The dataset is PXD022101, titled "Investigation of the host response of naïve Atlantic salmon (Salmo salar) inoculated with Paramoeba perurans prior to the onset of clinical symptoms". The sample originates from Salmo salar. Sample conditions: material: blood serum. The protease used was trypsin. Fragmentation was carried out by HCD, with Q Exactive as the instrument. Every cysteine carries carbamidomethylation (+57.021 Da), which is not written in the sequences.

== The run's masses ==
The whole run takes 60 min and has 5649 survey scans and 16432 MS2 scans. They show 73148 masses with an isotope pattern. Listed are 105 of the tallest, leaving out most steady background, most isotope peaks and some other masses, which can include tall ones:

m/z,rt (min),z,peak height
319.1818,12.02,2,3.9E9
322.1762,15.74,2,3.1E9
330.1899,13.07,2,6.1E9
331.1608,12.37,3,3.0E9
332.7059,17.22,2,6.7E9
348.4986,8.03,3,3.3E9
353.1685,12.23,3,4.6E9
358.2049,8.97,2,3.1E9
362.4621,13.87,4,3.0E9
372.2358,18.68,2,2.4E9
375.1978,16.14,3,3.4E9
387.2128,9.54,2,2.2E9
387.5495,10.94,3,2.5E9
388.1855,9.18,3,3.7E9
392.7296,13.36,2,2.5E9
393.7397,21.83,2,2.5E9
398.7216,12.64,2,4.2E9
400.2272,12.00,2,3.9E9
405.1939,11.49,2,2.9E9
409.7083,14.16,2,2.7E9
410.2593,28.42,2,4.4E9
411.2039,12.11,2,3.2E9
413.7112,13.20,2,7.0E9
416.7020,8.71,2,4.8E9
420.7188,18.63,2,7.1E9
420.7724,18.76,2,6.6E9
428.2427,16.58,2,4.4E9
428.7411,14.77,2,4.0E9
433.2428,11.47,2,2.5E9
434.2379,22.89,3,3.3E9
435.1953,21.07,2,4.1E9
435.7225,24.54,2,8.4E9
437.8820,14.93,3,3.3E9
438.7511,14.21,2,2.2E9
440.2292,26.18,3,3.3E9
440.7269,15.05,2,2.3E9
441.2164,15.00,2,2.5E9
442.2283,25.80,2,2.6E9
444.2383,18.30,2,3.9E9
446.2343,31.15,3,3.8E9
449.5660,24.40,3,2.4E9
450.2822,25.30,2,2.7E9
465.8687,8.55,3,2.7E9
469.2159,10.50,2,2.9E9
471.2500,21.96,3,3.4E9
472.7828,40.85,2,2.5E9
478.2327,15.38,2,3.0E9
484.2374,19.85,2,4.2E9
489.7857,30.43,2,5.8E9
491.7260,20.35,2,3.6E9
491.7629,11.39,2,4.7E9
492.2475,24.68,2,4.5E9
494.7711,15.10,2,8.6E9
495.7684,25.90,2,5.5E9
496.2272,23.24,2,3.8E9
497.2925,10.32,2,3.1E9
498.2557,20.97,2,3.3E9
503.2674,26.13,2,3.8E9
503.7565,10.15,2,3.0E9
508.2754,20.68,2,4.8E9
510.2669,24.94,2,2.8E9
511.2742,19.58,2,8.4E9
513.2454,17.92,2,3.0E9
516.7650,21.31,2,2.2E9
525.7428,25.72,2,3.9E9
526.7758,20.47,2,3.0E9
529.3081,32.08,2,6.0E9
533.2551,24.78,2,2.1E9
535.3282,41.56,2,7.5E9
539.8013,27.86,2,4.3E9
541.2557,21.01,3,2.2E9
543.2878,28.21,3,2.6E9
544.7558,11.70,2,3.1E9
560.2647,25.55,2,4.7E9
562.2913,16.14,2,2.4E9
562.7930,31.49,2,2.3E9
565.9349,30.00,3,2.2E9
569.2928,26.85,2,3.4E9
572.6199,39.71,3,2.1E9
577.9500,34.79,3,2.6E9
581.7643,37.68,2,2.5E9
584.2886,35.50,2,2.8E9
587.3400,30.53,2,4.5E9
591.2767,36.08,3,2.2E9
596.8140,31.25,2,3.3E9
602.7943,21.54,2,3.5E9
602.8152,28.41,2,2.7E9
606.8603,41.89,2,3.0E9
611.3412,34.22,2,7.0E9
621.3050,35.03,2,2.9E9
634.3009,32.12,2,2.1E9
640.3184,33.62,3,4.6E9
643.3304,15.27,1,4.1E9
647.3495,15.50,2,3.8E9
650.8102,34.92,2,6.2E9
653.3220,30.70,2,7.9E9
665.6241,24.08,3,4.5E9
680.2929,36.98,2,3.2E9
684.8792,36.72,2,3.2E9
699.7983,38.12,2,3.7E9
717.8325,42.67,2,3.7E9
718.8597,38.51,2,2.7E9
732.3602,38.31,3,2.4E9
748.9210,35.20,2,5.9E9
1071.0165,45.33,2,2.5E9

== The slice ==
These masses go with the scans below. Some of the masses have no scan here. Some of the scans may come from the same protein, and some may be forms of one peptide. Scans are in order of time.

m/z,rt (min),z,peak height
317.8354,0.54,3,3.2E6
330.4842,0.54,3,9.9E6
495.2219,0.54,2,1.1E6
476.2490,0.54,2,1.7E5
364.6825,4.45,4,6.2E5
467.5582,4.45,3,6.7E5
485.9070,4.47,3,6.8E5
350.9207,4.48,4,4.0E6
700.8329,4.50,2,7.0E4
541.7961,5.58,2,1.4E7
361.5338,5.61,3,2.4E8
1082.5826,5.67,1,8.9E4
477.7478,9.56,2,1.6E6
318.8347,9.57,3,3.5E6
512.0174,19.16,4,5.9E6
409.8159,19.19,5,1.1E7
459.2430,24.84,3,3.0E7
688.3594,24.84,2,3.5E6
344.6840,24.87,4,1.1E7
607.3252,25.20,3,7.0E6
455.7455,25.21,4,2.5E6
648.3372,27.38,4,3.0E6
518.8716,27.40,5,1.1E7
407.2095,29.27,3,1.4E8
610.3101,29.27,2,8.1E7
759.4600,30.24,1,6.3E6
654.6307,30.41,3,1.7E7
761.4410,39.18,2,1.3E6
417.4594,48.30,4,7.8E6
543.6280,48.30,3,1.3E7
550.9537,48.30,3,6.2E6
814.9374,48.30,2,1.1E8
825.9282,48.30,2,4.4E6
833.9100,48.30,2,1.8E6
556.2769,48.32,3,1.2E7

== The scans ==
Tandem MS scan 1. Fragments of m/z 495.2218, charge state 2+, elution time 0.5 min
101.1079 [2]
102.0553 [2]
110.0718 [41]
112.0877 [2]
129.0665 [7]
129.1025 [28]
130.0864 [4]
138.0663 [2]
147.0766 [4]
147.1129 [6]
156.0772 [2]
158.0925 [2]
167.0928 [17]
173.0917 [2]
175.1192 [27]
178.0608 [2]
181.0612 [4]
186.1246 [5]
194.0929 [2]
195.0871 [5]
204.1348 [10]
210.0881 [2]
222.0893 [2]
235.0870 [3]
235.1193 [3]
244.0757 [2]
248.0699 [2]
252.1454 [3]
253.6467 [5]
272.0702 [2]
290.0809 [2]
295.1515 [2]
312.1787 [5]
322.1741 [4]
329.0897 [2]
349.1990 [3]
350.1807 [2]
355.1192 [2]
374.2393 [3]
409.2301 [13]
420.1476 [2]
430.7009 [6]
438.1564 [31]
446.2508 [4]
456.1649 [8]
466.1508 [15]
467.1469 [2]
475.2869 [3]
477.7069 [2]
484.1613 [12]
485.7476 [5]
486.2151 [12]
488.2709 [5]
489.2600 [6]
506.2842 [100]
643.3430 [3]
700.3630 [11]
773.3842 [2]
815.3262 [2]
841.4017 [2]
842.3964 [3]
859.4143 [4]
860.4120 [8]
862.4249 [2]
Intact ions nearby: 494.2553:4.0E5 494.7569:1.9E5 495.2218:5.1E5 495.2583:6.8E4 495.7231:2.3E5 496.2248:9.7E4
Possible peptides:
#1 ECGHPPHR (99%)
Protein: Alpha-2-HS-glycoprotein 1 (ahsg1, A0A1S3KKE9)
Identified fragments: a1 (102.0553), imm. H (110.0718), imm. R-NH3 (112.0877), y1-NH3 (158.0925), int(GH-CO) (167.0928), y1 (175.1192), int(GH) (195.0871), int(HP) (235.1193), y4(2+) (253.6467), b2-H2O (272.0702), b2 (290.0809), y2-NH3 (295.1515), y2 (312.1787), y5(2+) (322.1741), b3-H2O (329.0897), int(CGH) (355.1192), y3 (409.2301), y7(2+) (430.7009), a4 (456.1649), b4-H2O (466.1508), b4 (484.1613), precursor-H2O(2+) (486.2151), y4-H2O (488.2709), y4-NH3 (489.2600), y4 (506.2842), y5 (643.3430), y6 (700.3630), b7 (815.3262)

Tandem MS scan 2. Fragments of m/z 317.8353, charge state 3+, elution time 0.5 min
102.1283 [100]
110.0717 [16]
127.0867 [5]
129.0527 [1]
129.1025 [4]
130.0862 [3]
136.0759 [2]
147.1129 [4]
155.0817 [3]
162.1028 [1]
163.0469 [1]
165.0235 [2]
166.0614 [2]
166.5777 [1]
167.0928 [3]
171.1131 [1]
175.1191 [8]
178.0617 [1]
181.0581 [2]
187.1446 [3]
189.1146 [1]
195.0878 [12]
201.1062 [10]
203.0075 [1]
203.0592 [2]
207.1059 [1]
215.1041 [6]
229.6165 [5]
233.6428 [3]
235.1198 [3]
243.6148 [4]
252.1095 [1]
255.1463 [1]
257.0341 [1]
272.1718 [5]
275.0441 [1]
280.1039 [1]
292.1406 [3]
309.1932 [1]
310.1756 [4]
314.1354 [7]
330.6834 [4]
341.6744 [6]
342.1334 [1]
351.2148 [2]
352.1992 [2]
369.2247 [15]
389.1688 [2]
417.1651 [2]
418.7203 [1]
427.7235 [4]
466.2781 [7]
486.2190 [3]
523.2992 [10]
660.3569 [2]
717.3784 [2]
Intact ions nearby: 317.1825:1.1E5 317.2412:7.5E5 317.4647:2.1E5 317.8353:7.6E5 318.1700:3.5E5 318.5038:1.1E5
Possible peptides:
#1 PHGHGPPPR (99%)
Protein: Alpha-2-HS-glycoprotein 1 (ahsg1, A0A1S3KKE9)
Identified fragments: imm. H (110.0717), y1 (175.1191), b4(2+) (215.1041), y4(2+) (233.6428), b2 (235.1198), b5(2+) (243.6148), int(GHG) (252.1095), y2-NH3 (255.1463), y2 (272.1718), b3 (292.1406), y6(2+) (330.6834), y3-H2O (351.2148), y3-NH3 (352.1992), y3 (369.2247), int(HGHG) (389.1688), y8(2+) (427.7235), y4 (466.2781), b5 (486.2190), y5 (523.2992), y6 (660.3569), y7 (717.3784)

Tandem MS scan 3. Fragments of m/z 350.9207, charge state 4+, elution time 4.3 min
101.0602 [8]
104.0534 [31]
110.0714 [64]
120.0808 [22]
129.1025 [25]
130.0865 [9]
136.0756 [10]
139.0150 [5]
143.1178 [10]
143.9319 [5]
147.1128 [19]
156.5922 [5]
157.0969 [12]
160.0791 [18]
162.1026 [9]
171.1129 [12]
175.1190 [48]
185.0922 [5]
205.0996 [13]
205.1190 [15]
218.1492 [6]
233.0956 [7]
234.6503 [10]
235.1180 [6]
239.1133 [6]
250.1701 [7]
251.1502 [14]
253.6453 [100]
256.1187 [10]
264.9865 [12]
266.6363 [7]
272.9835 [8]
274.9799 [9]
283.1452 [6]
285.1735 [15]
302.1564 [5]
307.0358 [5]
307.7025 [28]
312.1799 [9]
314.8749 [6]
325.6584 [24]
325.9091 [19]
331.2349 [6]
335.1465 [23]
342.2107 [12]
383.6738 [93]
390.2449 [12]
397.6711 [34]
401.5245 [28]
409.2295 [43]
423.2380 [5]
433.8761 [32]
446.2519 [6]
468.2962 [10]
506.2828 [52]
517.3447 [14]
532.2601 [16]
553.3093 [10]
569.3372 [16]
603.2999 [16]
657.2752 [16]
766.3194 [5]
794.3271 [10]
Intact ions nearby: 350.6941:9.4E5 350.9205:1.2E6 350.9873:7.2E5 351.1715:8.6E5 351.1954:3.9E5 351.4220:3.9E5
Relative to scan 1, the neutral mass is about 411.22 Da heavier. Recurring here: scan 1's y1, y2, y3, y4 and y4(2+).
Possible peptides:
#1 TPGRECGHPPHR (98%)
Protein: Alpha-2-HS-glycoprotein 1 (ahsg1, A0A1S3KKE9)
Identified fragments: imm. H (110.0714), y2(2+) (156.5922), a2 (171.1129), y1 (175.1190), y3(2+) (205.1190), y4(2+) (253.6453), y2 (312.1799), y11(4+) (325.6584), y11(4+) 13C (325.9091), y10(3+) (401.5245), y3 (409.2295), y11(3+) (433.8761), y4 (506.2828), int(PGRECG) (657.2752)

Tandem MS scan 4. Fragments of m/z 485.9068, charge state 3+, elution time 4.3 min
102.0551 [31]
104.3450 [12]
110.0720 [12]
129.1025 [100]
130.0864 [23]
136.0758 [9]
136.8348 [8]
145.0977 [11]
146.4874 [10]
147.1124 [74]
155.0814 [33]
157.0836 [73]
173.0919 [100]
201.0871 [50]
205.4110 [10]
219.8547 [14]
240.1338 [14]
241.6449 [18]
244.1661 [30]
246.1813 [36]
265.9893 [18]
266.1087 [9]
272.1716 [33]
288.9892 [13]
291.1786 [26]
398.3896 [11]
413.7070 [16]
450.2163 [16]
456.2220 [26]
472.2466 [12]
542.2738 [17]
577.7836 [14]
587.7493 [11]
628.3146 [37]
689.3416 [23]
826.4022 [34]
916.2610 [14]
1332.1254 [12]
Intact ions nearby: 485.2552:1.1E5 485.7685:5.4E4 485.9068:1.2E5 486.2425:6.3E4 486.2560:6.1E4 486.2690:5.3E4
Possible peptides:
#1 AETAEKHGEEQVK (99%)
Protein: Phosphoglycerate mutase (LOC100194644, B5DGT9)
Identified fragments: imm. E (102.0551), imm. H (110.0720), y1-H2O (129.1025), y1-NH3 (130.0864), y1 (147.1124), a2 (173.0919), b2 (201.0871), y2 (246.1813), y7(2+) (413.7070), y9(2+) (542.2738), y10(2+) (577.7836), y11(2+) (628.3146), y6 (689.3416), y7 (826.4022)

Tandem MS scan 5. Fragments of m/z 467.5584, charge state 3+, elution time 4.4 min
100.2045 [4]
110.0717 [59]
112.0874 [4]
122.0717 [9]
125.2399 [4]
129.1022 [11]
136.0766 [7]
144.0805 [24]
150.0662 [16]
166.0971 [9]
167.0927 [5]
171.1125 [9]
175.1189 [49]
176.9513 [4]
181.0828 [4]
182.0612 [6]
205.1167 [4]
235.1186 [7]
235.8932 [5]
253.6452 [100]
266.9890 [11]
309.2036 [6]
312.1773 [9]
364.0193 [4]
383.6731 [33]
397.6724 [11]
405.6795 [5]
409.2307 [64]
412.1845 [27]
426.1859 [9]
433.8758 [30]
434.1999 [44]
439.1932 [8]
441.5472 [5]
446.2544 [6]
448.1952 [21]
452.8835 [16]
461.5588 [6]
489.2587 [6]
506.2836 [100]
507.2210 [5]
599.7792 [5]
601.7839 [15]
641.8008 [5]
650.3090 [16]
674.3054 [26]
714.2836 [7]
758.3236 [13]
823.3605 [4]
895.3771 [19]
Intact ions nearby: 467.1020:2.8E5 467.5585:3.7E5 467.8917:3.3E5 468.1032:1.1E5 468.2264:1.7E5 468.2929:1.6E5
The same neutral mass as scan 3, at another charge and at about the same time. The peaks in common include that scan's y1, y2, y3, y3(2+), y4, y4(2+) and y11(3+).
Possible peptides:
#1 TPGRECGHPPHR (99%)
Protein: Alpha-2-HS-glycoprotein 1 (ahsg1, A0A1S3KKE9)
Identified fragments: imm. H (110.0717), imm. R-NH3 (112.0874), a2 (171.1125), y1 (175.1189), y3(2+) (205.1167), int(HP) (235.1186), y4(2+) (253.6452), y2 (312.1773), y3 (409.2307), y11(3+) (433.8758), b8-H2O(2+) (439.1932), b8(2+) (448.1952), precursor-H2O(3+) (461.5588), y4-NH3 (489.2587), y4 (506.2836), y10(2+) (601.7839), y11-NH3(2+) (641.8008), y11(2+) (650.3090), b7 (758.3236), b8 (895.3771)

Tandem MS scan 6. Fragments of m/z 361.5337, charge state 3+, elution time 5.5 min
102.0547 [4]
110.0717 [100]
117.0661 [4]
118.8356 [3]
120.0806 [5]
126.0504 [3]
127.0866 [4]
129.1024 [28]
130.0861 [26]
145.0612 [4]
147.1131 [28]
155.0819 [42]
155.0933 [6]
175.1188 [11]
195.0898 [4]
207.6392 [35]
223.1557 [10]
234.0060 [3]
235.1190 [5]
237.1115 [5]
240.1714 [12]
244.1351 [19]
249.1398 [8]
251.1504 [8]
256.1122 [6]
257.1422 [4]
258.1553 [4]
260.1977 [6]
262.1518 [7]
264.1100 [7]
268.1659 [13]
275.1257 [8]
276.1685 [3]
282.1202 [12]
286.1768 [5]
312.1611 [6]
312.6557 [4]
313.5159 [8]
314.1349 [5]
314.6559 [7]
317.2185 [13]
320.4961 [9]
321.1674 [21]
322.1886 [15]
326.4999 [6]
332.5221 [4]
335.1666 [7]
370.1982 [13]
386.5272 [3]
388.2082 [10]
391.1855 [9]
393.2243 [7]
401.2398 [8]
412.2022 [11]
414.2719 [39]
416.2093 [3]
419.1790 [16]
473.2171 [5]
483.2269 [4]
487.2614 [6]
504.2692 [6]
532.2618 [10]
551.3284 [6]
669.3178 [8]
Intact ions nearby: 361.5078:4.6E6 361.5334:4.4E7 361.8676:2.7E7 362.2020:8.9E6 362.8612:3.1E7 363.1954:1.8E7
Possible peptides:
#1 SGHHIHPGIK (99%)
Protein: Alpha-2-HS-glycoprotein 1 (ahsg1, A0A1S3KKE9)
Identified fragments: imm. H (110.0717), a2 (117.0661), int(PG-CO) (127.0866), y1-H2O (129.1024), y1-NH3 (130.0861), b2 (145.0612), y1 (147.1131), int(PG) (155.0819), int(GH) (195.0898), y4(2+) (207.6392), int(HI-CO) (223.1557), int(HP) (235.1190), int(HI) (251.1504), y2 (260.1977), b3-H2O (264.1100), int(PGI) (268.1659), int(HH) (275.1257), y5(2+) (276.1685), b3 (282.1202), y8(3+) (313.5159), y3 (317.2185), y9(3+) (332.5221), b6(2+) (335.1666), int(HHI) (388.2082), a4 (391.1855), y7(2+) (401.2398), b8(2+) (412.2022), y4 (414.2719), b4 (419.1790), a5 (504.2692), b5 (532.2618), y5 (551.3284), b6 (669.3178)

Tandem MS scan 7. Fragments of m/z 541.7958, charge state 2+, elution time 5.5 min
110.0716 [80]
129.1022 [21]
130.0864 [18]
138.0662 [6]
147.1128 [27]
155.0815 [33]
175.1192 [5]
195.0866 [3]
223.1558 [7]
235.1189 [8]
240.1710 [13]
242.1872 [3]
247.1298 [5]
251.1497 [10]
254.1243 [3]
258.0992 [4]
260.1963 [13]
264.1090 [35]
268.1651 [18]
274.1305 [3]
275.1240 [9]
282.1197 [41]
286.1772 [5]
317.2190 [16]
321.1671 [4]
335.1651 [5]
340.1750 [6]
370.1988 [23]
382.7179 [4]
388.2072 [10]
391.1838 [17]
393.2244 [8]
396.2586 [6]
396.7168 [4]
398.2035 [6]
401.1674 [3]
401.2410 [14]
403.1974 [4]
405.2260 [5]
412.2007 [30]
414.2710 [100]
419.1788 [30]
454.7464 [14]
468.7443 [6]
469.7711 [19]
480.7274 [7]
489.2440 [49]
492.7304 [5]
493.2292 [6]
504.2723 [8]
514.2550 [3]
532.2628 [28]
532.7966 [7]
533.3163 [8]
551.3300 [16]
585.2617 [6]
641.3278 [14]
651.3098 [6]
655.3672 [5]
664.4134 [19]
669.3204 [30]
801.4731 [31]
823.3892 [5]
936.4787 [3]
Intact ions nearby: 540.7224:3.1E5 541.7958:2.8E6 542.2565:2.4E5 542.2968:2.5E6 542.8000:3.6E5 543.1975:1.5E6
Same neutral mass as scan 6, in a different charge state and at about the same time. The peaks in common include that scan's b6(2+), b8(2+), y1, y2, y3, y4, y5 and y7(2+).
Possible peptides:
#1 SGHHIHPGIK (99%)
Protein: Alpha-2-HS-glycoprotein 1 (ahsg1, A0A1S3KKE9)
Identified fragments: imm. H (110.0716), y1-H2O (129.1022), y1-NH3 (130.0864), y1 (147.1128), int(PG) (155.0815), int(GH) (195.0866), int(HI-CO) (223.1558), int(HP) (235.1189), y2-H2O (242.1872), int(HH-CO) (247.1298), int(HI) (251.1497), a3 (254.1243), y2 (260.1963), b3-H2O (264.1090), int(PGI) (268.1651), int(HH) (275.1240), b3 (282.1197), y3 (317.2190), b6(2+) (335.1651), int(HHI) (388.2072), a4 (391.1838), y4-H2O (396.2586), b4-H2O (401.1674), y7(2+) (401.2410), b8-H2O(2+) (403.1974), int(IHPG) (405.2260), b8(2+) (412.2007), y4 (414.2710), b4 (419.1788), b9(2+) (468.7443), y8(2+) (469.7711), b5-H2O (514.2550), b5 (532.2628), precursor-H2O(2+) (532.7966), y5 (551.3300), a6 (641.3278), b6-H2O (651.3098), y6 (664.4134), b6 (669.3204), y7 (801.4731), b8 (823.3892), b9 (936.4787)

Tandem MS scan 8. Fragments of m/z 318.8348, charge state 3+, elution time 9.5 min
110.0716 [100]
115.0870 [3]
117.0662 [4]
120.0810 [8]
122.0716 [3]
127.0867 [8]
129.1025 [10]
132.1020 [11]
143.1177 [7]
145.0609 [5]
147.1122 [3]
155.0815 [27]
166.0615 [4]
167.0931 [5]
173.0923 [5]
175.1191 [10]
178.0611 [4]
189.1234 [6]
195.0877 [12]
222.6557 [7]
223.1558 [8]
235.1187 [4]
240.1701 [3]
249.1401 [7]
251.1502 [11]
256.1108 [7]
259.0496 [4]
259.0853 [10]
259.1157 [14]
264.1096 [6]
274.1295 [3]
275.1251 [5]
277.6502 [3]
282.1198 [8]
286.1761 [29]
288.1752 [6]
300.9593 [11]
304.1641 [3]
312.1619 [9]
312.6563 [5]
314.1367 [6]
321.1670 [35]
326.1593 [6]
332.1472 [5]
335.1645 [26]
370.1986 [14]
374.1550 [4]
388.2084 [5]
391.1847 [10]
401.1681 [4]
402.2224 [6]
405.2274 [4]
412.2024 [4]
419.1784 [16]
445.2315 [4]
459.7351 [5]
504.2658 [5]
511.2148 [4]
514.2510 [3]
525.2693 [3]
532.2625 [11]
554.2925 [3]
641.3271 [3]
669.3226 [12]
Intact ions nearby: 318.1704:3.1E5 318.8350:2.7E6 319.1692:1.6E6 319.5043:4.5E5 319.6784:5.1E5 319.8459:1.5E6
Compared with scan 7, this peptide measures about 128.09 Da lighter. Shared peaks include scan 7's b3, b4, b5, b6, b6(2+) and b8(2+). Shifted by that mass: scan 7's y2 to 132.1020 (y1 here), y3 to 189.1234 (y2 here), y4 to 286.1761 (y3 here).
Possible peptides:
#1 SGHHIHPGI (99%)
Protein: Alpha-2-HS-glycoprotein 1 (ahsg1, A0A1S3KKE9)
Identified fragments: imm. H (110.0716), a2 (117.0662), int(PG-CO) (127.0867), y1 (132.1020), b2 (145.0609), int(PG) (155.0815), int(GH-CO) (167.0931), y2 (189.1234), int(GH) (195.0877), int(HI-CO) (223.1558), int(HP) (235.1187), int(HI) (251.1502), b3-H2O (264.1096), int(HH) (275.1251), b3 (282.1198), y3 (286.1761), b6-H2O(2+) (326.1593), int(GHH) (332.1472), b6(2+) (335.1645), int(HHI) (388.2084), a4 (391.1847), b4-H2O (401.1681), y4-H2O (405.2274), b8(2+) (412.2024), b4 (419.1784), int(GHHI) (445.2315), a5 (504.2658), b5-H2O (514.2510), int(HHIH) (525.2693), b5 (532.2625), a6 (641.3271), b6 (669.3226)

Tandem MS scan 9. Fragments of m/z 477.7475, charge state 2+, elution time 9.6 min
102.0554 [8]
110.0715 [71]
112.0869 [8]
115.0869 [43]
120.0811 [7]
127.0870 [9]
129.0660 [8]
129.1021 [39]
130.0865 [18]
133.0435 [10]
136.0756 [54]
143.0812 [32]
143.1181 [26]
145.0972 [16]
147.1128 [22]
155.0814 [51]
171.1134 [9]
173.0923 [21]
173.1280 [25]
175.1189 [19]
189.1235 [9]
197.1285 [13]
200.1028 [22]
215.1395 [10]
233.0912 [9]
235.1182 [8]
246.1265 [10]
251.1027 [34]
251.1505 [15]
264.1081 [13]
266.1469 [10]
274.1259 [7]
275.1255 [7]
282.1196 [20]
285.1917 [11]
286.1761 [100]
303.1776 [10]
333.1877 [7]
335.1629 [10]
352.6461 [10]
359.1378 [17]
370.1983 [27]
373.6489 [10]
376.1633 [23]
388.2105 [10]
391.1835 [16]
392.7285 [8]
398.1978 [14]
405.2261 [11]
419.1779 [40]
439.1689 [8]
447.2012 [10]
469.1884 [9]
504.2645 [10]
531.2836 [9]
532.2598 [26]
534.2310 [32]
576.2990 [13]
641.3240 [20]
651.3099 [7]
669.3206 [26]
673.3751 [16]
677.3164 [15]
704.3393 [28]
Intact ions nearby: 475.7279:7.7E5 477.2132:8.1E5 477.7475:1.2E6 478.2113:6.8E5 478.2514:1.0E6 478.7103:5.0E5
The same neutral mass as scan 8, at another charge and at about the same time. Recurring here: that scan's b3, b4, b5, b6, b6(2+), y2 and y3.
Possible peptides:
#1 SGHHIHPGI (98%)
Protein: Alpha-2-HS-glycoprotein 1 (ahsg1, A0A1S3KKE9)
Identified fragments: imm. H (110.0715), y2-H2O (171.1134), y2 (189.1235), b3-H2O (264.1081), b3 (282.1196), y3 (286.1761), b6(2+) (335.1629), int(HHI) (388.2105), a4 (391.1835), y4-H2O (405.2261), b4 (419.1779), a5 (504.2645), b5 (532.2598), a6 (641.3240), b6-H2O (651.3099), b6 (669.3206), y6 (673.3751)

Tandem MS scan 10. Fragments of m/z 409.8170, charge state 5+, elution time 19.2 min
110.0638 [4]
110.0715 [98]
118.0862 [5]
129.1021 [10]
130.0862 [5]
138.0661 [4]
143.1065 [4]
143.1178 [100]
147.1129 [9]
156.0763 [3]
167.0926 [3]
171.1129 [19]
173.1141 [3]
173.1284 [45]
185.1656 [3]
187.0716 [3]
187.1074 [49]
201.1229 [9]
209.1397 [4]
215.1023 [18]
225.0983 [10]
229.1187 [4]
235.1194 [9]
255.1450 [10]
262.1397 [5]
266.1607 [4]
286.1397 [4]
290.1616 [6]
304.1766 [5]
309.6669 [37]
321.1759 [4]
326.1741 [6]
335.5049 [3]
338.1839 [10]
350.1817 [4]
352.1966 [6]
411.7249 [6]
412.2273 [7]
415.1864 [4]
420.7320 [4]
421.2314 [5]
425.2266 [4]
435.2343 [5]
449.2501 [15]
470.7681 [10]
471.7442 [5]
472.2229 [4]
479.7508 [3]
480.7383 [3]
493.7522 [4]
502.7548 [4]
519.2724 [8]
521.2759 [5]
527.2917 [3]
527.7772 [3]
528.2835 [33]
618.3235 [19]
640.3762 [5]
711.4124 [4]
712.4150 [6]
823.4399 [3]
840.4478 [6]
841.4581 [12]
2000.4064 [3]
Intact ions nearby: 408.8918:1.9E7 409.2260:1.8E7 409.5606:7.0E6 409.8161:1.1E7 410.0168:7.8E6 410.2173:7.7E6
Possible peptides:
#1 HSLPPHPTHVLGEGHPPHV (99%)
Protein: Alpha-2-HS-glycoprotein 1 (ahsg1, A0A1S3KKE9)
Identified fragments: imm. H (110.0715), y1 (118.0862), b2 (225.0983), y2 (255.1450), b6-H2O(2+) (326.1741), b9(3+) (335.5049), b3 (338.1839), y3 (352.1966), b12(3+) (425.2266), b4 (435.2343), y4 (449.2501), y9(2+) (471.7442), b9-H2O(2+) (493.7522), b9(2+) (502.7548), y10(2+) (521.2759)

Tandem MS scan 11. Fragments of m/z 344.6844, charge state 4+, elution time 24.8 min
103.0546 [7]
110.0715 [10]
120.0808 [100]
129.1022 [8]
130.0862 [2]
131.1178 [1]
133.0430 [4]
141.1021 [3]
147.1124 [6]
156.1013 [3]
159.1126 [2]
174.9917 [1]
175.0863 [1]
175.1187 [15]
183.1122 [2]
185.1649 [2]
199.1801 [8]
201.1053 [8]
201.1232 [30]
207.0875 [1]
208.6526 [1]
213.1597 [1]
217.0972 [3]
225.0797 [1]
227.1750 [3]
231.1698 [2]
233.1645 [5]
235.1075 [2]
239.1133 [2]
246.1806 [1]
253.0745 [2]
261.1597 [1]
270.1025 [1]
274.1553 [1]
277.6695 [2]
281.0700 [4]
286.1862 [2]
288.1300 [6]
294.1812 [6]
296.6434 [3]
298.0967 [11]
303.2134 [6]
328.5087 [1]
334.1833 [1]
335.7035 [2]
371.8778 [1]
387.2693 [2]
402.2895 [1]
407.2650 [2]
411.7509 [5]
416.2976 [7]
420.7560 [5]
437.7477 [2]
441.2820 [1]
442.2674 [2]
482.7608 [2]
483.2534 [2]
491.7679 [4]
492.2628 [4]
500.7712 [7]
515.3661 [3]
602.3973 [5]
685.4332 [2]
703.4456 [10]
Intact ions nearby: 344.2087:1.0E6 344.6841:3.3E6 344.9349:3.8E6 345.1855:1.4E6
Possible peptides:
#1 FDICHTSVLKR (99%)
Protein: Phosphoglycerate mutase (LOC100194644, B5DGT9)
Identified fragments: imm. H (110.0715), imm. F (120.0808), imm. C(cam) (133.0430), y1 (175.1187), int(VL-CO) (185.1649), y3(2+) (208.6526), int(VL) (213.1597), a2 (235.1075), int(HT) (239.1133), int(CH-CO) (270.1025), y2-NH3 (286.1862), int(CH) (298.0967), y2 (303.2134), y8(3+) (334.1833), y9(3+) (371.8778), y7-H2O(2+) (411.7509), y3 (416.2976), y7(2+) (420.7560), y8-H2O(2+) (491.7679), y8-NH3(2+) (492.2628), y8(2+) (500.7712), y4 (515.3661), y5 (602.3973), y6-H2O (685.4332), y6 (703.4456)

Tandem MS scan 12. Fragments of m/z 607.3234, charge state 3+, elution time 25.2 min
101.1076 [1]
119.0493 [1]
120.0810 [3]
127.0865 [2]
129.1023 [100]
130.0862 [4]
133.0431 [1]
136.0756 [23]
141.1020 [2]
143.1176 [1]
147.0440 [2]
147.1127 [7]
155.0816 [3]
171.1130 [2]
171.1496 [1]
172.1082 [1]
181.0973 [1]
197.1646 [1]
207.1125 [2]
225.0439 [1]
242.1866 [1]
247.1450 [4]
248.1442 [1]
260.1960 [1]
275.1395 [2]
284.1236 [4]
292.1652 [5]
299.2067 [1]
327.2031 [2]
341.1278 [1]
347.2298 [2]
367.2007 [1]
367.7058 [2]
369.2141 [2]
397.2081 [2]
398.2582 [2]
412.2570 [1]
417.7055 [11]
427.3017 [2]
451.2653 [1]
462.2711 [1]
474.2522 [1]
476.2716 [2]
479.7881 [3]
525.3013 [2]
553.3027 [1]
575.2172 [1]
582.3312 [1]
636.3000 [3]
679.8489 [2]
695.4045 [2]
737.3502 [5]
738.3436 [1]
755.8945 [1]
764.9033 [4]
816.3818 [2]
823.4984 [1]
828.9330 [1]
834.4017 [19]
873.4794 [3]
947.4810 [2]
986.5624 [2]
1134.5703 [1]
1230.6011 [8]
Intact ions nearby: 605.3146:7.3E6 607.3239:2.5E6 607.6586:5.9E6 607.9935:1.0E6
Possible peptides:
#1 YKGLKPGELPTCESLK (99%)
Protein: Phosphoglycerate mutase (LOC100194644, B5DGT9)
Identified fragments: imm. K (101.1076), int(PG-CO) (127.0865), y1-H2O (129.1023), y1-NH3 (130.0862), imm. C(cam) (133.0431), imm. Y (136.0756), int(GL-CO) (143.1176), y1 (147.1127), int(PG) (155.0816), int(GL) (171.1130), y2-H2O (242.1866), y2 (260.1960), b2-NH3 (275.1395), int(PGE) (284.1236), b2 (292.1652), int(KGL) (299.2067), y3 (347.2298), int(PGEL) (397.2081), y7(2+) (417.7055), int(KGLK) (427.3017), b4 (462.2711), y8(2+) (474.2522), y4 (476.2716), y5 (636.3000), y12(2+) (679.8489), y6 (737.3502), y14-H2O(2+) (755.8945), y14(2+) (764.9033), y7-H2O (816.3818), y7 (834.4017), b8 (873.4794), y8 (947.4810), b9 (986.5624), y11 (1230.6011)

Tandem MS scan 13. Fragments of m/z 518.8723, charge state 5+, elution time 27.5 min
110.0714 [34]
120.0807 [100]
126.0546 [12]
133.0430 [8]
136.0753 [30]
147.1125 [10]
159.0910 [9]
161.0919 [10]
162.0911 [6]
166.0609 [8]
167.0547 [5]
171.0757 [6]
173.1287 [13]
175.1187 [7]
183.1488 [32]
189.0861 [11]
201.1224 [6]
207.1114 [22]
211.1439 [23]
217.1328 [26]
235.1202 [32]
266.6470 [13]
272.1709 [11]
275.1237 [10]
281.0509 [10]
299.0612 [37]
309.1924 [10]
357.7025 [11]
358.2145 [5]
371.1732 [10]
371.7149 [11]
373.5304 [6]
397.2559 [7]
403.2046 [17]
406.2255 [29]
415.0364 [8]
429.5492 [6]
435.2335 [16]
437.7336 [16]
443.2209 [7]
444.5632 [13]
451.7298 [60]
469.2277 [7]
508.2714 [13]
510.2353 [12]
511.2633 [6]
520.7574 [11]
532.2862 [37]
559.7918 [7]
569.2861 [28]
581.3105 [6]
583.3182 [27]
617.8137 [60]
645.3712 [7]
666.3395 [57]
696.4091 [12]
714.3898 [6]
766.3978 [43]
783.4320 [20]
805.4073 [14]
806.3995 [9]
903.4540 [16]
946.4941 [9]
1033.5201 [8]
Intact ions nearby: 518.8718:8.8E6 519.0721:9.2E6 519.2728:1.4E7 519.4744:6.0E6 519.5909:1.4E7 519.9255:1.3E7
Possible peptides:
#1 IPPSIHPLCPFPPPHHPHPYPR (99%)
Protein: Alpha-2-HS-glycoprotein 1 (ahsg1, A0A1S3KKE9)
Identified fragments: imm. H (110.0714), imm. F (120.0807), imm. C(cam) (133.0430), imm. Y (136.0753), int(SI-CO) (173.1287), y1 (175.1187), a2 (183.1488), int(SI) (201.1224), b2 (211.1439), int(HP) (235.1202), y4(2+) (266.6470), y2 (272.1709), int(HH) (275.1237), int(PLC) (371.1732), b7(2+) (371.7149), y3 (435.2335), y11(3+) (444.5632), int(PPHH) (469.2277), b9(2+) (508.2714), y8(2+) (520.7574), y4 (532.2862), y9(2+) (569.2861), y10(2+) (617.8137), b6 (645.3712), y11(2+) (666.3395), y6 (766.3978), y7 (903.4540)

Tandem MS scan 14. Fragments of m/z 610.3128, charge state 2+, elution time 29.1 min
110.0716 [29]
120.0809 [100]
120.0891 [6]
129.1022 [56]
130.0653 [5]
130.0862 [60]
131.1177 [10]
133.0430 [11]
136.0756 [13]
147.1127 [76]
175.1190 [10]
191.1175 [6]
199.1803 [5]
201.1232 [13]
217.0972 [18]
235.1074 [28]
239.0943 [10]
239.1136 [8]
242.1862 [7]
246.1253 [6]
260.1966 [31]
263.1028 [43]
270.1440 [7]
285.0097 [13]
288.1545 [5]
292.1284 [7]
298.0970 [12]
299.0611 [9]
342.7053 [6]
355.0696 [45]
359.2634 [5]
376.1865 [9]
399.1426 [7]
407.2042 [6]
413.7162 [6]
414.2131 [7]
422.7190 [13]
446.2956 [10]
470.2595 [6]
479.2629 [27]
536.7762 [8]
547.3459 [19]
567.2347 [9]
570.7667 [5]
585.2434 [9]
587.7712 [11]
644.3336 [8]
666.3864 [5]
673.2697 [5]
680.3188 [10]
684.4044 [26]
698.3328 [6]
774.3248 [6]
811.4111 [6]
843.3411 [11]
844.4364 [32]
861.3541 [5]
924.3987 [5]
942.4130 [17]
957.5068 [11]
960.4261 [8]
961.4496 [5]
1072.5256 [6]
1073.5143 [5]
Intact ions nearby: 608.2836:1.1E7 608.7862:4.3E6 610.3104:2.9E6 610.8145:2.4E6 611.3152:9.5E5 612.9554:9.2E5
Compared with scan 11, this peptide measures about 156.10 Da lighter. Moved by the same mass: scan 11's y2 to 147.1127 (y1 here), y3 to 260.1966 (y2 here), y4 to 359.2634 (y3 here), y5 to 446.2956 (y4 here), y6 to 547.3459 (y5 here).
Possible peptides:
#1 FDICHTSVLK (99%)
Protein: Phosphoglycerate mutase (LOC100194644, B5DGT9)
Identified fragments: imm. H (110.0716), imm. F (120.0809), y1-H2O (129.1022), y1-NH3 (130.0862), imm. C(cam) (133.0430), y1 (147.1127), a2 (235.1074), int(HT) (239.1136), y2-H2O (242.1862), y2 (260.1966), b2 (263.1028), int(TSV-H2O) (270.1440), int(TSV) (288.1545), int(CH) (298.0970), y6(2+) (342.7053), y3 (359.2634), b3 (376.1865), int(CHT) (399.1426), y7-H2O(2+) (413.7162), y7-NH3(2+) (414.2131), y7(2+) (422.7190), y4 (446.2956), y8-H2O(2+) (470.2595), y8(2+) (479.2629), y9(2+) (536.7762), y5 (547.3459), y6-H2O (666.3864), b5 (673.2697), y6 (684.4044), b6 (774.3248), b7-H2O (843.3411), y7 (844.4364), b7 (861.3541), b8-H2O (942.4130), y8 (957.5068), b8 (960.4261), b9 (1073.5143)

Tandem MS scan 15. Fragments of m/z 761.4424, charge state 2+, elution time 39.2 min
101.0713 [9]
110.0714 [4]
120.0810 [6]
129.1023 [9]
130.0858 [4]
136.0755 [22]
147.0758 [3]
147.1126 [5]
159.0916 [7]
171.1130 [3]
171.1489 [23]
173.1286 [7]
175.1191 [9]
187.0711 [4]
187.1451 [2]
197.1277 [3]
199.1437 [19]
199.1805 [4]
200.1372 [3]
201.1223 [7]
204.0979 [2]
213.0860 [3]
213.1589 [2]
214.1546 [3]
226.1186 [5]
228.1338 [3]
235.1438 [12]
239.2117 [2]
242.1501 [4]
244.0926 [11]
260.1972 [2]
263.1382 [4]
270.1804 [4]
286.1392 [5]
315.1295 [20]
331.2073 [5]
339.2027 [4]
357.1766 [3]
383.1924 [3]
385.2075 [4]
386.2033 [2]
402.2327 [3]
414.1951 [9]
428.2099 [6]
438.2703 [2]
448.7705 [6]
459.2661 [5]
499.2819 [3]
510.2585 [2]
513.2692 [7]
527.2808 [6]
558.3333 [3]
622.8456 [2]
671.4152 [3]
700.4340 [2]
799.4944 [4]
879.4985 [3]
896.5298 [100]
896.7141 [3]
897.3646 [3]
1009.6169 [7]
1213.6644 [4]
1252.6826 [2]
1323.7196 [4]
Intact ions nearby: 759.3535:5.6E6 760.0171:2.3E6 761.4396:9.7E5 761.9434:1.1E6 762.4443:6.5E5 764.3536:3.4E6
Possible peptides:
#1 VVADQIPQLVQGVR (99%)
Protein: Talin-1 isoform X1 (tln1, A0ABM3CSR7)
Identified fragments: imm. Q (101.0713), int(VA) (171.1130), a2 (171.1489), y1 (175.1191), int(AD) (187.0711), b2 (199.1437), int(VQ-CO) (200.1372), int(LV) (213.1589), int(QI-CO) (214.1546), int(PQ) (226.1186), int(VQ) (228.1338), int(QI) (242.1501), int(DQ) (244.0926), b3 (270.1804), int(VAD) (286.1392), int(ADQ) (315.1295), y3 (331.2073), int(QIP) (339.2027), int(DQI) (357.1766), b4 (385.2075), int(VADQ) (414.1951), int(ADQI) (428.2099), int(PQLV) (438.2703), y8(2+) (448.7705), y4 (459.2661), b5 (513.2692), y5 (558.3333), y6 (671.4152), y8-NH3 (879.4985), y8 (896.5298), y9 (1009.6169), y11 (1252.6826), y12 (1323.7196)

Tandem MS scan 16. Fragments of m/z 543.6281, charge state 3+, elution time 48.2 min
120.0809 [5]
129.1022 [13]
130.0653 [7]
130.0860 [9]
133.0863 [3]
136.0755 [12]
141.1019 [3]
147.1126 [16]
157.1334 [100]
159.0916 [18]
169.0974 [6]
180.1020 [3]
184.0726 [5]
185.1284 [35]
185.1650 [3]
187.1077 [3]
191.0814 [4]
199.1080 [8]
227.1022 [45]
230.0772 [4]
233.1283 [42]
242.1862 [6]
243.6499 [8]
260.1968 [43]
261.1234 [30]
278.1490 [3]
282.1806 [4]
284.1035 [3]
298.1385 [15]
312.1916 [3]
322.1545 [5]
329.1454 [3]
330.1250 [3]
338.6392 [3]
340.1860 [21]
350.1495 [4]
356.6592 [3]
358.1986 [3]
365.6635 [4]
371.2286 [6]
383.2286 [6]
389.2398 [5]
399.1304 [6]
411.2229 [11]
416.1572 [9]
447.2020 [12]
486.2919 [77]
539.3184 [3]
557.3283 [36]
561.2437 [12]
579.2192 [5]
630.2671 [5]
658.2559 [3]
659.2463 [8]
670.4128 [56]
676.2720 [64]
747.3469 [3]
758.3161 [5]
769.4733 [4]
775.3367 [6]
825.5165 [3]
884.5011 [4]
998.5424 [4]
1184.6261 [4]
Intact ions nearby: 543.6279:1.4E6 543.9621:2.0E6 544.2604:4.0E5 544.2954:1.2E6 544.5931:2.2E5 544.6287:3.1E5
Possible peptides:
#1 ALPYWNDVIAPEIK (99%)
Protein: Phosphoglycerate mutase (LOC100194644, B5DGT9)
Identified fragments: y1-H2O (129.1022), y1-NH3 (130.0860), imm. Y (136.0755), int(AP-CO) (141.1019), y1 (147.1126), a2 (157.1334), imm. W (159.0916), int(AP) (169.0974), b2 (185.1284), int(PE-CO) (199.1080), int(PE) (227.1022), int(ND) (230.0772), int(PY-CO) (233.1283), y2-H2O (242.1862), y4(2+) (243.6499), y2 (260.1968), int(PY) (261.1234), b3 (282.1806), int(APE) (298.1385), int(YW-CO) (322.1545), int(NDV) (329.1454), int(PEI) (340.1860), int(YW) (350.1495), y3-H2O (371.2286), y3 (389.2398), int(IAPE) (411.2229), int(WND) (416.1572), int(PYW) (447.2020), y4 (486.2919), y5-H2O (539.3184), y5 (557.3283), int(PYWN) (561.2437), int(YWND) (579.2192), y6 (670.4128), int(PYWND) (676.2720), int(PYWNDV) (775.3367), y8 (884.5011), y9 (998.5424), y10 (1184.6261)

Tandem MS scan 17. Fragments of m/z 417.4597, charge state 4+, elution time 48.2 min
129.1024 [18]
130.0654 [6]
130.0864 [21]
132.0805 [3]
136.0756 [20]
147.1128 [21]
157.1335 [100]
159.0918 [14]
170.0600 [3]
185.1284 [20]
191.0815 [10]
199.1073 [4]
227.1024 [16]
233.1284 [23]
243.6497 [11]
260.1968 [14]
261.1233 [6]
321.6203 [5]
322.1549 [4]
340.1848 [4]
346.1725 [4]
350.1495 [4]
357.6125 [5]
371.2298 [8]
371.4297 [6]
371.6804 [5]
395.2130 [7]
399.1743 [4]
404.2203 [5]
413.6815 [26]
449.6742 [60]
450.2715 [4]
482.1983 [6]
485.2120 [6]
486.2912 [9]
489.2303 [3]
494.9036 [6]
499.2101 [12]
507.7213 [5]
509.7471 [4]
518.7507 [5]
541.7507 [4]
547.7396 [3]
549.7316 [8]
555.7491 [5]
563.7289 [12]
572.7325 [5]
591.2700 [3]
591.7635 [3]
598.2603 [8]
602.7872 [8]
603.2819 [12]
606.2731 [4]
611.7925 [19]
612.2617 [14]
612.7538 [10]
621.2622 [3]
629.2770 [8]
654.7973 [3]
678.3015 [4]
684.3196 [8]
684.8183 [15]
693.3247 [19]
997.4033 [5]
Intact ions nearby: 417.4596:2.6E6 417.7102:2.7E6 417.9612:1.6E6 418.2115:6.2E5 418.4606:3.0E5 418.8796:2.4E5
Compared with scan 16, the neutral mass is about 37.95 Da heavier. The peaks in common include scan 16's b2, y1, y2, y4 and y4(2+).
Possible peptides:
#1 ALPYWNDVIAPEIK, carrying a calcium ion in place of two protons (+37.947 Da) at an undetermined site (90%)
Protein: Phosphoglycerate mutase (LOC100194644, B5DGT9)
Identified fragments: y1-H2O (129.1024), y1-NH3 (130.0864), imm. Y (136.0756), y1 (147.1128), a2 (157.1335), imm. W (159.0918), b2 (185.1284), int(PE-CO) (199.1073), int(PE) (227.1024), int(PY-CO) (233.1284), y4(2+) (243.6497), y2 (260.1968), int(PY) (261.1233), int(YW-CO) (322.1549), int(PEI) (340.1848), int(YW) (350.1495), y3-H2O (371.2298), y12(4+) (371.4297), y12(4+) 13C (371.6804), y4 (486.2912), y9-H2O(2+) (509.7471), y9(2+) (518.7507), y10-H2O(2+) (602.7872), y10-NH3(2+) (603.2819), y10(2+) (611.7925), y11-H2O(2+) (684.3196), y11(2+) (693.3247), b8 (997.4033)

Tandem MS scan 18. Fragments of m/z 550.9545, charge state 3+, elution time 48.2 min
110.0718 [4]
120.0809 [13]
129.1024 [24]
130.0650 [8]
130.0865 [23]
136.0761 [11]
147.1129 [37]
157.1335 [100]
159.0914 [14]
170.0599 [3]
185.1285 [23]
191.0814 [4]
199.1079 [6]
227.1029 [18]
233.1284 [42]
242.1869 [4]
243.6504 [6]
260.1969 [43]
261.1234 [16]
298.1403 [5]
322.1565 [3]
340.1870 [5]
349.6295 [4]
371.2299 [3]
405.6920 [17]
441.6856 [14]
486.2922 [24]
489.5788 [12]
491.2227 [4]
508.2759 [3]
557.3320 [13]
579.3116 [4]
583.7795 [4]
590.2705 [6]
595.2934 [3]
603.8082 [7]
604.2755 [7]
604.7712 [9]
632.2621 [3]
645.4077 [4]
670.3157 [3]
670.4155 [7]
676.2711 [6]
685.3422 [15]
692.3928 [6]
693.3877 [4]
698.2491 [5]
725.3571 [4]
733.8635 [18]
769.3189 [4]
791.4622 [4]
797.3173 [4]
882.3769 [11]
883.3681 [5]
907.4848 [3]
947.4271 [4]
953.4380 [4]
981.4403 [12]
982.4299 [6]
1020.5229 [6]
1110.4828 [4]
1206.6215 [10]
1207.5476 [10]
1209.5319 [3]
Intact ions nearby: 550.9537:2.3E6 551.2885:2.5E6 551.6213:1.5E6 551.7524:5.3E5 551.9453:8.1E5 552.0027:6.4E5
Relative to scan 16, the neutral mass is about 21.98 Da heavier. The peaks in common include scan 16's b2, y1, y2, y4, y4(2+), y5 and y6. Moved by the same mass: that scan's y9 to 1020.5229, y10 to 1206.6215.
Possible peptides:
#1 ALPYWNDVIAPEIK and a sodium ion in place of a proton (+21.982 Da), position not fixed by the fragments (90%)
Protein: Phosphoglycerate mutase (LOC100194644, B5DGT9)
Identified fragments: y1-H2O (129.1024), y1-NH3 (130.0865), imm. Y (136.0761), y1 (147.1129), a2 (157.1335), imm. W (159.0914), b2 (185.1285), int(PE-CO) (199.1079), int(PE) (227.1029), int(PY-CO) (233.1284), y2-H2O (242.1869), y4(2+) (243.6504), y2 (260.1969), int(PY) (261.1234), int(APE) (298.1403), int(PEI) (340.1870), y3-H2O (371.2299), y4 (486.2922), y12(3+) (489.5788), y5 (557.3320), y10-NH3(2+) (595.2934), y10(2+) (603.8082), y6 (670.4155), y11(2+) (685.3422), y12-NH3(2+) (725.3571), y12(2+) (733.8635), b7 (882.3769), b8 (981.4403), y9 (1020.5229), y10 (1206.6215)

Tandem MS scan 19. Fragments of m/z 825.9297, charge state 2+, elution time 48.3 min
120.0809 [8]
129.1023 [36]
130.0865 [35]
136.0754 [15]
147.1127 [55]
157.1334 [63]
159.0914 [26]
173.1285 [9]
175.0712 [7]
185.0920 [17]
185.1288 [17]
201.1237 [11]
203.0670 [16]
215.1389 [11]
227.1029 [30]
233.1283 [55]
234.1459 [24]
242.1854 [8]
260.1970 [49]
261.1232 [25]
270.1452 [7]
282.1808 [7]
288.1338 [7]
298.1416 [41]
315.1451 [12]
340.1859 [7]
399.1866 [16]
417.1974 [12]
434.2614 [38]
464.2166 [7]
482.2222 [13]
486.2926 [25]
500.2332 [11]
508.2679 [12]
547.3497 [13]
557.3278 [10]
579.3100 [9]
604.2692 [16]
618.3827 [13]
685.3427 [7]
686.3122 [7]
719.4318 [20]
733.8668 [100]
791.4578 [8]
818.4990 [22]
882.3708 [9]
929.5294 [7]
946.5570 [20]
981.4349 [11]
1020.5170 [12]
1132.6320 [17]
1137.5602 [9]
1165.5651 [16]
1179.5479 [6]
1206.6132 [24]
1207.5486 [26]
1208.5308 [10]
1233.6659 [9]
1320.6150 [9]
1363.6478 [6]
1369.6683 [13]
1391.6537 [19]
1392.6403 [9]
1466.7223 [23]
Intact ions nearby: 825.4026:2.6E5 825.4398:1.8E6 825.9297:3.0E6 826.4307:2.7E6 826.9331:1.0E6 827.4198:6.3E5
The same neutral mass as scan 18, in a different charge state and at about the same time. Shared peaks include that scan's y1, y2, y4, y5, y9, y10, y11(2+) and y12(2+).
Possible peptides:
#1 ALPYWNDVIAPEIK plus a sodium ion in place of a proton (+21.982 Da), site not determined (90%)
Protein: Phosphoglycerate mutase (LOC100194644, B5DGT9)
Identified fragments: y1-H2O (129.1023), y1-NH3 (130.0865), imm. Y (136.0754), y1 (147.1127), a2 (157.1334), imm. W (159.0914), b2 (185.1288), int(PE) (227.1029), int(PY-CO) (233.1283), y2-H2O (242.1854), y2 (260.1970), int(PY) (261.1232), b3 (282.1808), int(APE) (298.1416), int(PEI) (340.1859), y4 (486.2926), y5 (557.3278), y11(2+) (685.3427), y12(2+) (733.8668), b7 (882.3708), b8 (981.4349), y9 (1020.5170), b10 (1165.5651), y10 (1206.6132), y11 (1369.6683), b12 (1391.6537), y12 (1466.7223)

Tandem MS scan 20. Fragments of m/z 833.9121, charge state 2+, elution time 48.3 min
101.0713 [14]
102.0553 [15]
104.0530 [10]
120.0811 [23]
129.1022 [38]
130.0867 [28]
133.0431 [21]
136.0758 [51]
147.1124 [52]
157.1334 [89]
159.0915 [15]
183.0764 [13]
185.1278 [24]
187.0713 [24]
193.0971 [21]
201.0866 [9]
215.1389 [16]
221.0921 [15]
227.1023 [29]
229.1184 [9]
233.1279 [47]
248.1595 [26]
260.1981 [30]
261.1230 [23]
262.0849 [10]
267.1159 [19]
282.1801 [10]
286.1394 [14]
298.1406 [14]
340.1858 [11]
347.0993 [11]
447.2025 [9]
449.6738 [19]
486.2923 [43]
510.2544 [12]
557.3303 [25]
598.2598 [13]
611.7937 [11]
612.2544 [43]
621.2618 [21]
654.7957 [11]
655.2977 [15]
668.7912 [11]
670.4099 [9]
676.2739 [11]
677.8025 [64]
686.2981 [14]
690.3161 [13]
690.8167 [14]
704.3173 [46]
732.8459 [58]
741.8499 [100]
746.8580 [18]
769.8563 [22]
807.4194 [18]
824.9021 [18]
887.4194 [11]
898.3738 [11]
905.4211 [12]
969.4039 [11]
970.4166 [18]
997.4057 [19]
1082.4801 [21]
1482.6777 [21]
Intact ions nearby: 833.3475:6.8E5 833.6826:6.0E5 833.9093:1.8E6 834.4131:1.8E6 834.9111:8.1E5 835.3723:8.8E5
Same neutral mass as scan 17, at another charge and at about the same time. Shared peaks include that scan's b2, b8, y1, y2, y4 and y10(2+).
Possible peptides:
#1 ALPYWNDVIAPEIK + a calcium ion in place of two protons (+37.947 Da) (site open) (90%)
Protein: Phosphoglycerate mutase (LOC100194644, B5DGT9)
Identified fragments: imm. E (102.0553), y1-H2O (129.1022), y1-NH3 (130.0867), imm. Y (136.0758), y1 (147.1124), a2 (157.1334), imm. W (159.0915), b2 (185.1278), int(PE) (227.1023), int(PY-CO) (233.1279), y2 (260.1981), int(PY) (261.1230), b3 (282.1801), int(APE) (298.1406), int(PEI) (340.1858), int(PYW) (447.2025), y4 (486.2923), y5 (557.3303), y10(2+) (611.7937), y6 (670.4099), y12-H2O(2+) (732.8459), y12(2+) (741.8499), precursor-H2O(2+) (824.9021), y8-NH3 (905.4211), b8 (997.4057), y12 (1482.6777)

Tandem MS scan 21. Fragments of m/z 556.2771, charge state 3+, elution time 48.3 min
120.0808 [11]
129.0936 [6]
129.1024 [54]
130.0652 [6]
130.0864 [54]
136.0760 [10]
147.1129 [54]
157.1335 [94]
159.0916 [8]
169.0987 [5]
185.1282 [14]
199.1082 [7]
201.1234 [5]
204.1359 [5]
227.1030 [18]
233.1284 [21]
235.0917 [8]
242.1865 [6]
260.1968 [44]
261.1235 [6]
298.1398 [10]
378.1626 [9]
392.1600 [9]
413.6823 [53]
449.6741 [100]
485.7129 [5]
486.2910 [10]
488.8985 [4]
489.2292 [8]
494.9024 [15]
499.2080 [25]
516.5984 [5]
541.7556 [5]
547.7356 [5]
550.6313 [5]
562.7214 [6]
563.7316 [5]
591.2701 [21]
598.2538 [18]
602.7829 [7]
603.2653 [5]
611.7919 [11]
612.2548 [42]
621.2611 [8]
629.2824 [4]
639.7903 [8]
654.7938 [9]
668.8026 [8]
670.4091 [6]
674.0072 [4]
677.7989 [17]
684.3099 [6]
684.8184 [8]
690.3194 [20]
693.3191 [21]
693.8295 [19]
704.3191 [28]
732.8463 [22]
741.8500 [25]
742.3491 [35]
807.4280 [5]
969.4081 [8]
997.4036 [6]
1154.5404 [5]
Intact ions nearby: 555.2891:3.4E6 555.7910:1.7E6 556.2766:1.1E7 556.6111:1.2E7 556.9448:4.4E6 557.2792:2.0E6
The same neutral mass as scan 20, in a different charge state and at about the same time. Recurring here: scan 20's b2, b8, y1, y2, y4, y6, y10(2+) and y12(2+).
Possible peptides:
#1 ALPYWNDVIAPEIK with a calcium ion in place of two protons (+37.947 Da); the site is not settled (90%)
Protein: Phosphoglycerate mutase (LOC100194644, B5DGT9)
Identified fragments: y1-H2O (129.1024), y1-NH3 (130.0864), imm. Y (136.0760), y1 (147.1129), a2 (157.1335), imm. W (159.0916), b2 (185.1282), y2-H2O (242.1865), y2 (260.1968), int(APE) (298.1398), y4 (486.2910), y12(3+) (494.9024), y10-H2O(2+) (602.7829), y10(2+) (611.7919), y6 (670.4091), y11(2+) (693.3191), y12-H2O(2+) (732.8463), y12(2+) (741.8500), y12(2+) 13C (742.3491), a8 (969.4081), b8 (997.4036)

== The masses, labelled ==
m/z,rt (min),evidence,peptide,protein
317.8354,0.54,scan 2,PHGHGPPPR,ahsg1
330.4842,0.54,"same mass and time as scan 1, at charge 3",ECGHPPHR,ahsg1
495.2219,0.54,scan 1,ECGHPPHR,ahsg1
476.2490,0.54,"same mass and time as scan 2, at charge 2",PHGHGPPPR,ahsg1
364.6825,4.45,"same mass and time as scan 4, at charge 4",AETAEKHGEEQVK,Phosphoglycerate mutase (B5DGT9)
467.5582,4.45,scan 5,TPGRECGHPPHR,ahsg1
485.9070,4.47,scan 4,AETAEKHGEEQVK,Phosphoglycerate mutase (B5DGT9)
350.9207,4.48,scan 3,TPGRECGHPPHR,ahsg1
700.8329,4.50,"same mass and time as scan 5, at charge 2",TPGRECGHPPHR,ahsg1
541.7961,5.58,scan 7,SGHHIHPGIK,ahsg1
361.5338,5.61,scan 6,SGHHIHPGIK,ahsg1
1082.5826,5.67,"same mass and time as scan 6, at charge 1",SGHHIHPGIK,ahsg1
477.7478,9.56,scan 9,SGHHIHPGI,ahsg1
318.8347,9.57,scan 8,SGHHIHPGI,ahsg1
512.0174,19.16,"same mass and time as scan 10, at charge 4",HSLPPHPTHVLGEGHPPHV,ahsg1
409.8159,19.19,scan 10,HSLPPHPTHVLGEGHPPHV,ahsg1
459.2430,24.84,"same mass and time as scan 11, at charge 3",FDICHTSVLKR,Phosphoglycerate mutase (B5DGT9)
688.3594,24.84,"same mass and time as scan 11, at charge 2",FDICHTSVLKR,Phosphoglycerate mutase (B5DGT9)
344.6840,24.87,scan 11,FDICHTSVLKR,Phosphoglycerate mutase (B5DGT9)
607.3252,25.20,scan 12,YKGLKPGELPTCESLK,Phosphoglycerate mutase (B5DGT9)
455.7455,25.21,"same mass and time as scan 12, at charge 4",YKGLKPGELPTCESLK,Phosphoglycerate mutase (B5DGT9)
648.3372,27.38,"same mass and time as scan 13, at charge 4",IPPSIHPLCPFPPPHHPHPYPR,ahsg1
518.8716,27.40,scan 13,IPPSIHPLCPFPPPHHPHPYPR,ahsg1
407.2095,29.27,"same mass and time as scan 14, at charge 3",FDICHTSVLK,Phosphoglycerate mutase (B5DGT9)
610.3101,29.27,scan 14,FDICHTSVLK,Phosphoglycerate mutase (B5DGT9)
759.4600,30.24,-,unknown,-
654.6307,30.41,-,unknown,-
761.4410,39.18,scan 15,VVADQIPQLVQGVR,tln1
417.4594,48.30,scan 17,ALPYWNDVIAPEIK with a calcium ion in place of two protons (+37.947 Da) (unlocalised),Phosphoglycerate mutase (B5DGT9)
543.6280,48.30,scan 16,ALPYWNDVIAPEIK,Phosphoglycerate mutase (B5DGT9)
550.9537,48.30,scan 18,"ALPYWNDVIAPEIK plus a sodium ion in place of a proton (+21.982 Da), site not determined",Phosphoglycerate mutase (B5DGT9)
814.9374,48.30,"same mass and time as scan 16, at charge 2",ALPYWNDVIAPEIK,Phosphoglycerate mutase (B5DGT9)
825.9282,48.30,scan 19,ALPYWNDVIAPEIK + a sodium ion in place of a proton (+21.982 Da) (site open),Phosphoglycerate mutase (B5DGT9)
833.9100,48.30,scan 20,"ALPYWNDVIAPEIK and a calcium ion in place of two protons (+37.947 Da), position not fixed by the fragments",Phosphoglycerate mutase (B5DGT9)
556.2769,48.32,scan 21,ALPYWNDVIAPEIK with a calcium ion in place of two protons (+37.947 Da); the site is not settled,Phosphoglycerate mutase (B5DGT9)

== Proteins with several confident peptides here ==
- Scans 1, 2, 3, 5, 6, 7, 8, 9, 10 and 13: 7 peptides of Alpha-2-HS-glycoprotein 1 (ahsg1, A0A1S3KKE9). These scans cover residues 266-287 and 346-395 of its 397 residues.
- Scans 4, 11, 12, 14, 16, 17, 18, 19, 20 and 21: 5 peptides of Phosphoglycerate mutase (LOC100194644, B5DGT9). These scans cover residues 53-63, 102-114, 143-158 and 164-177 of its 255 residues.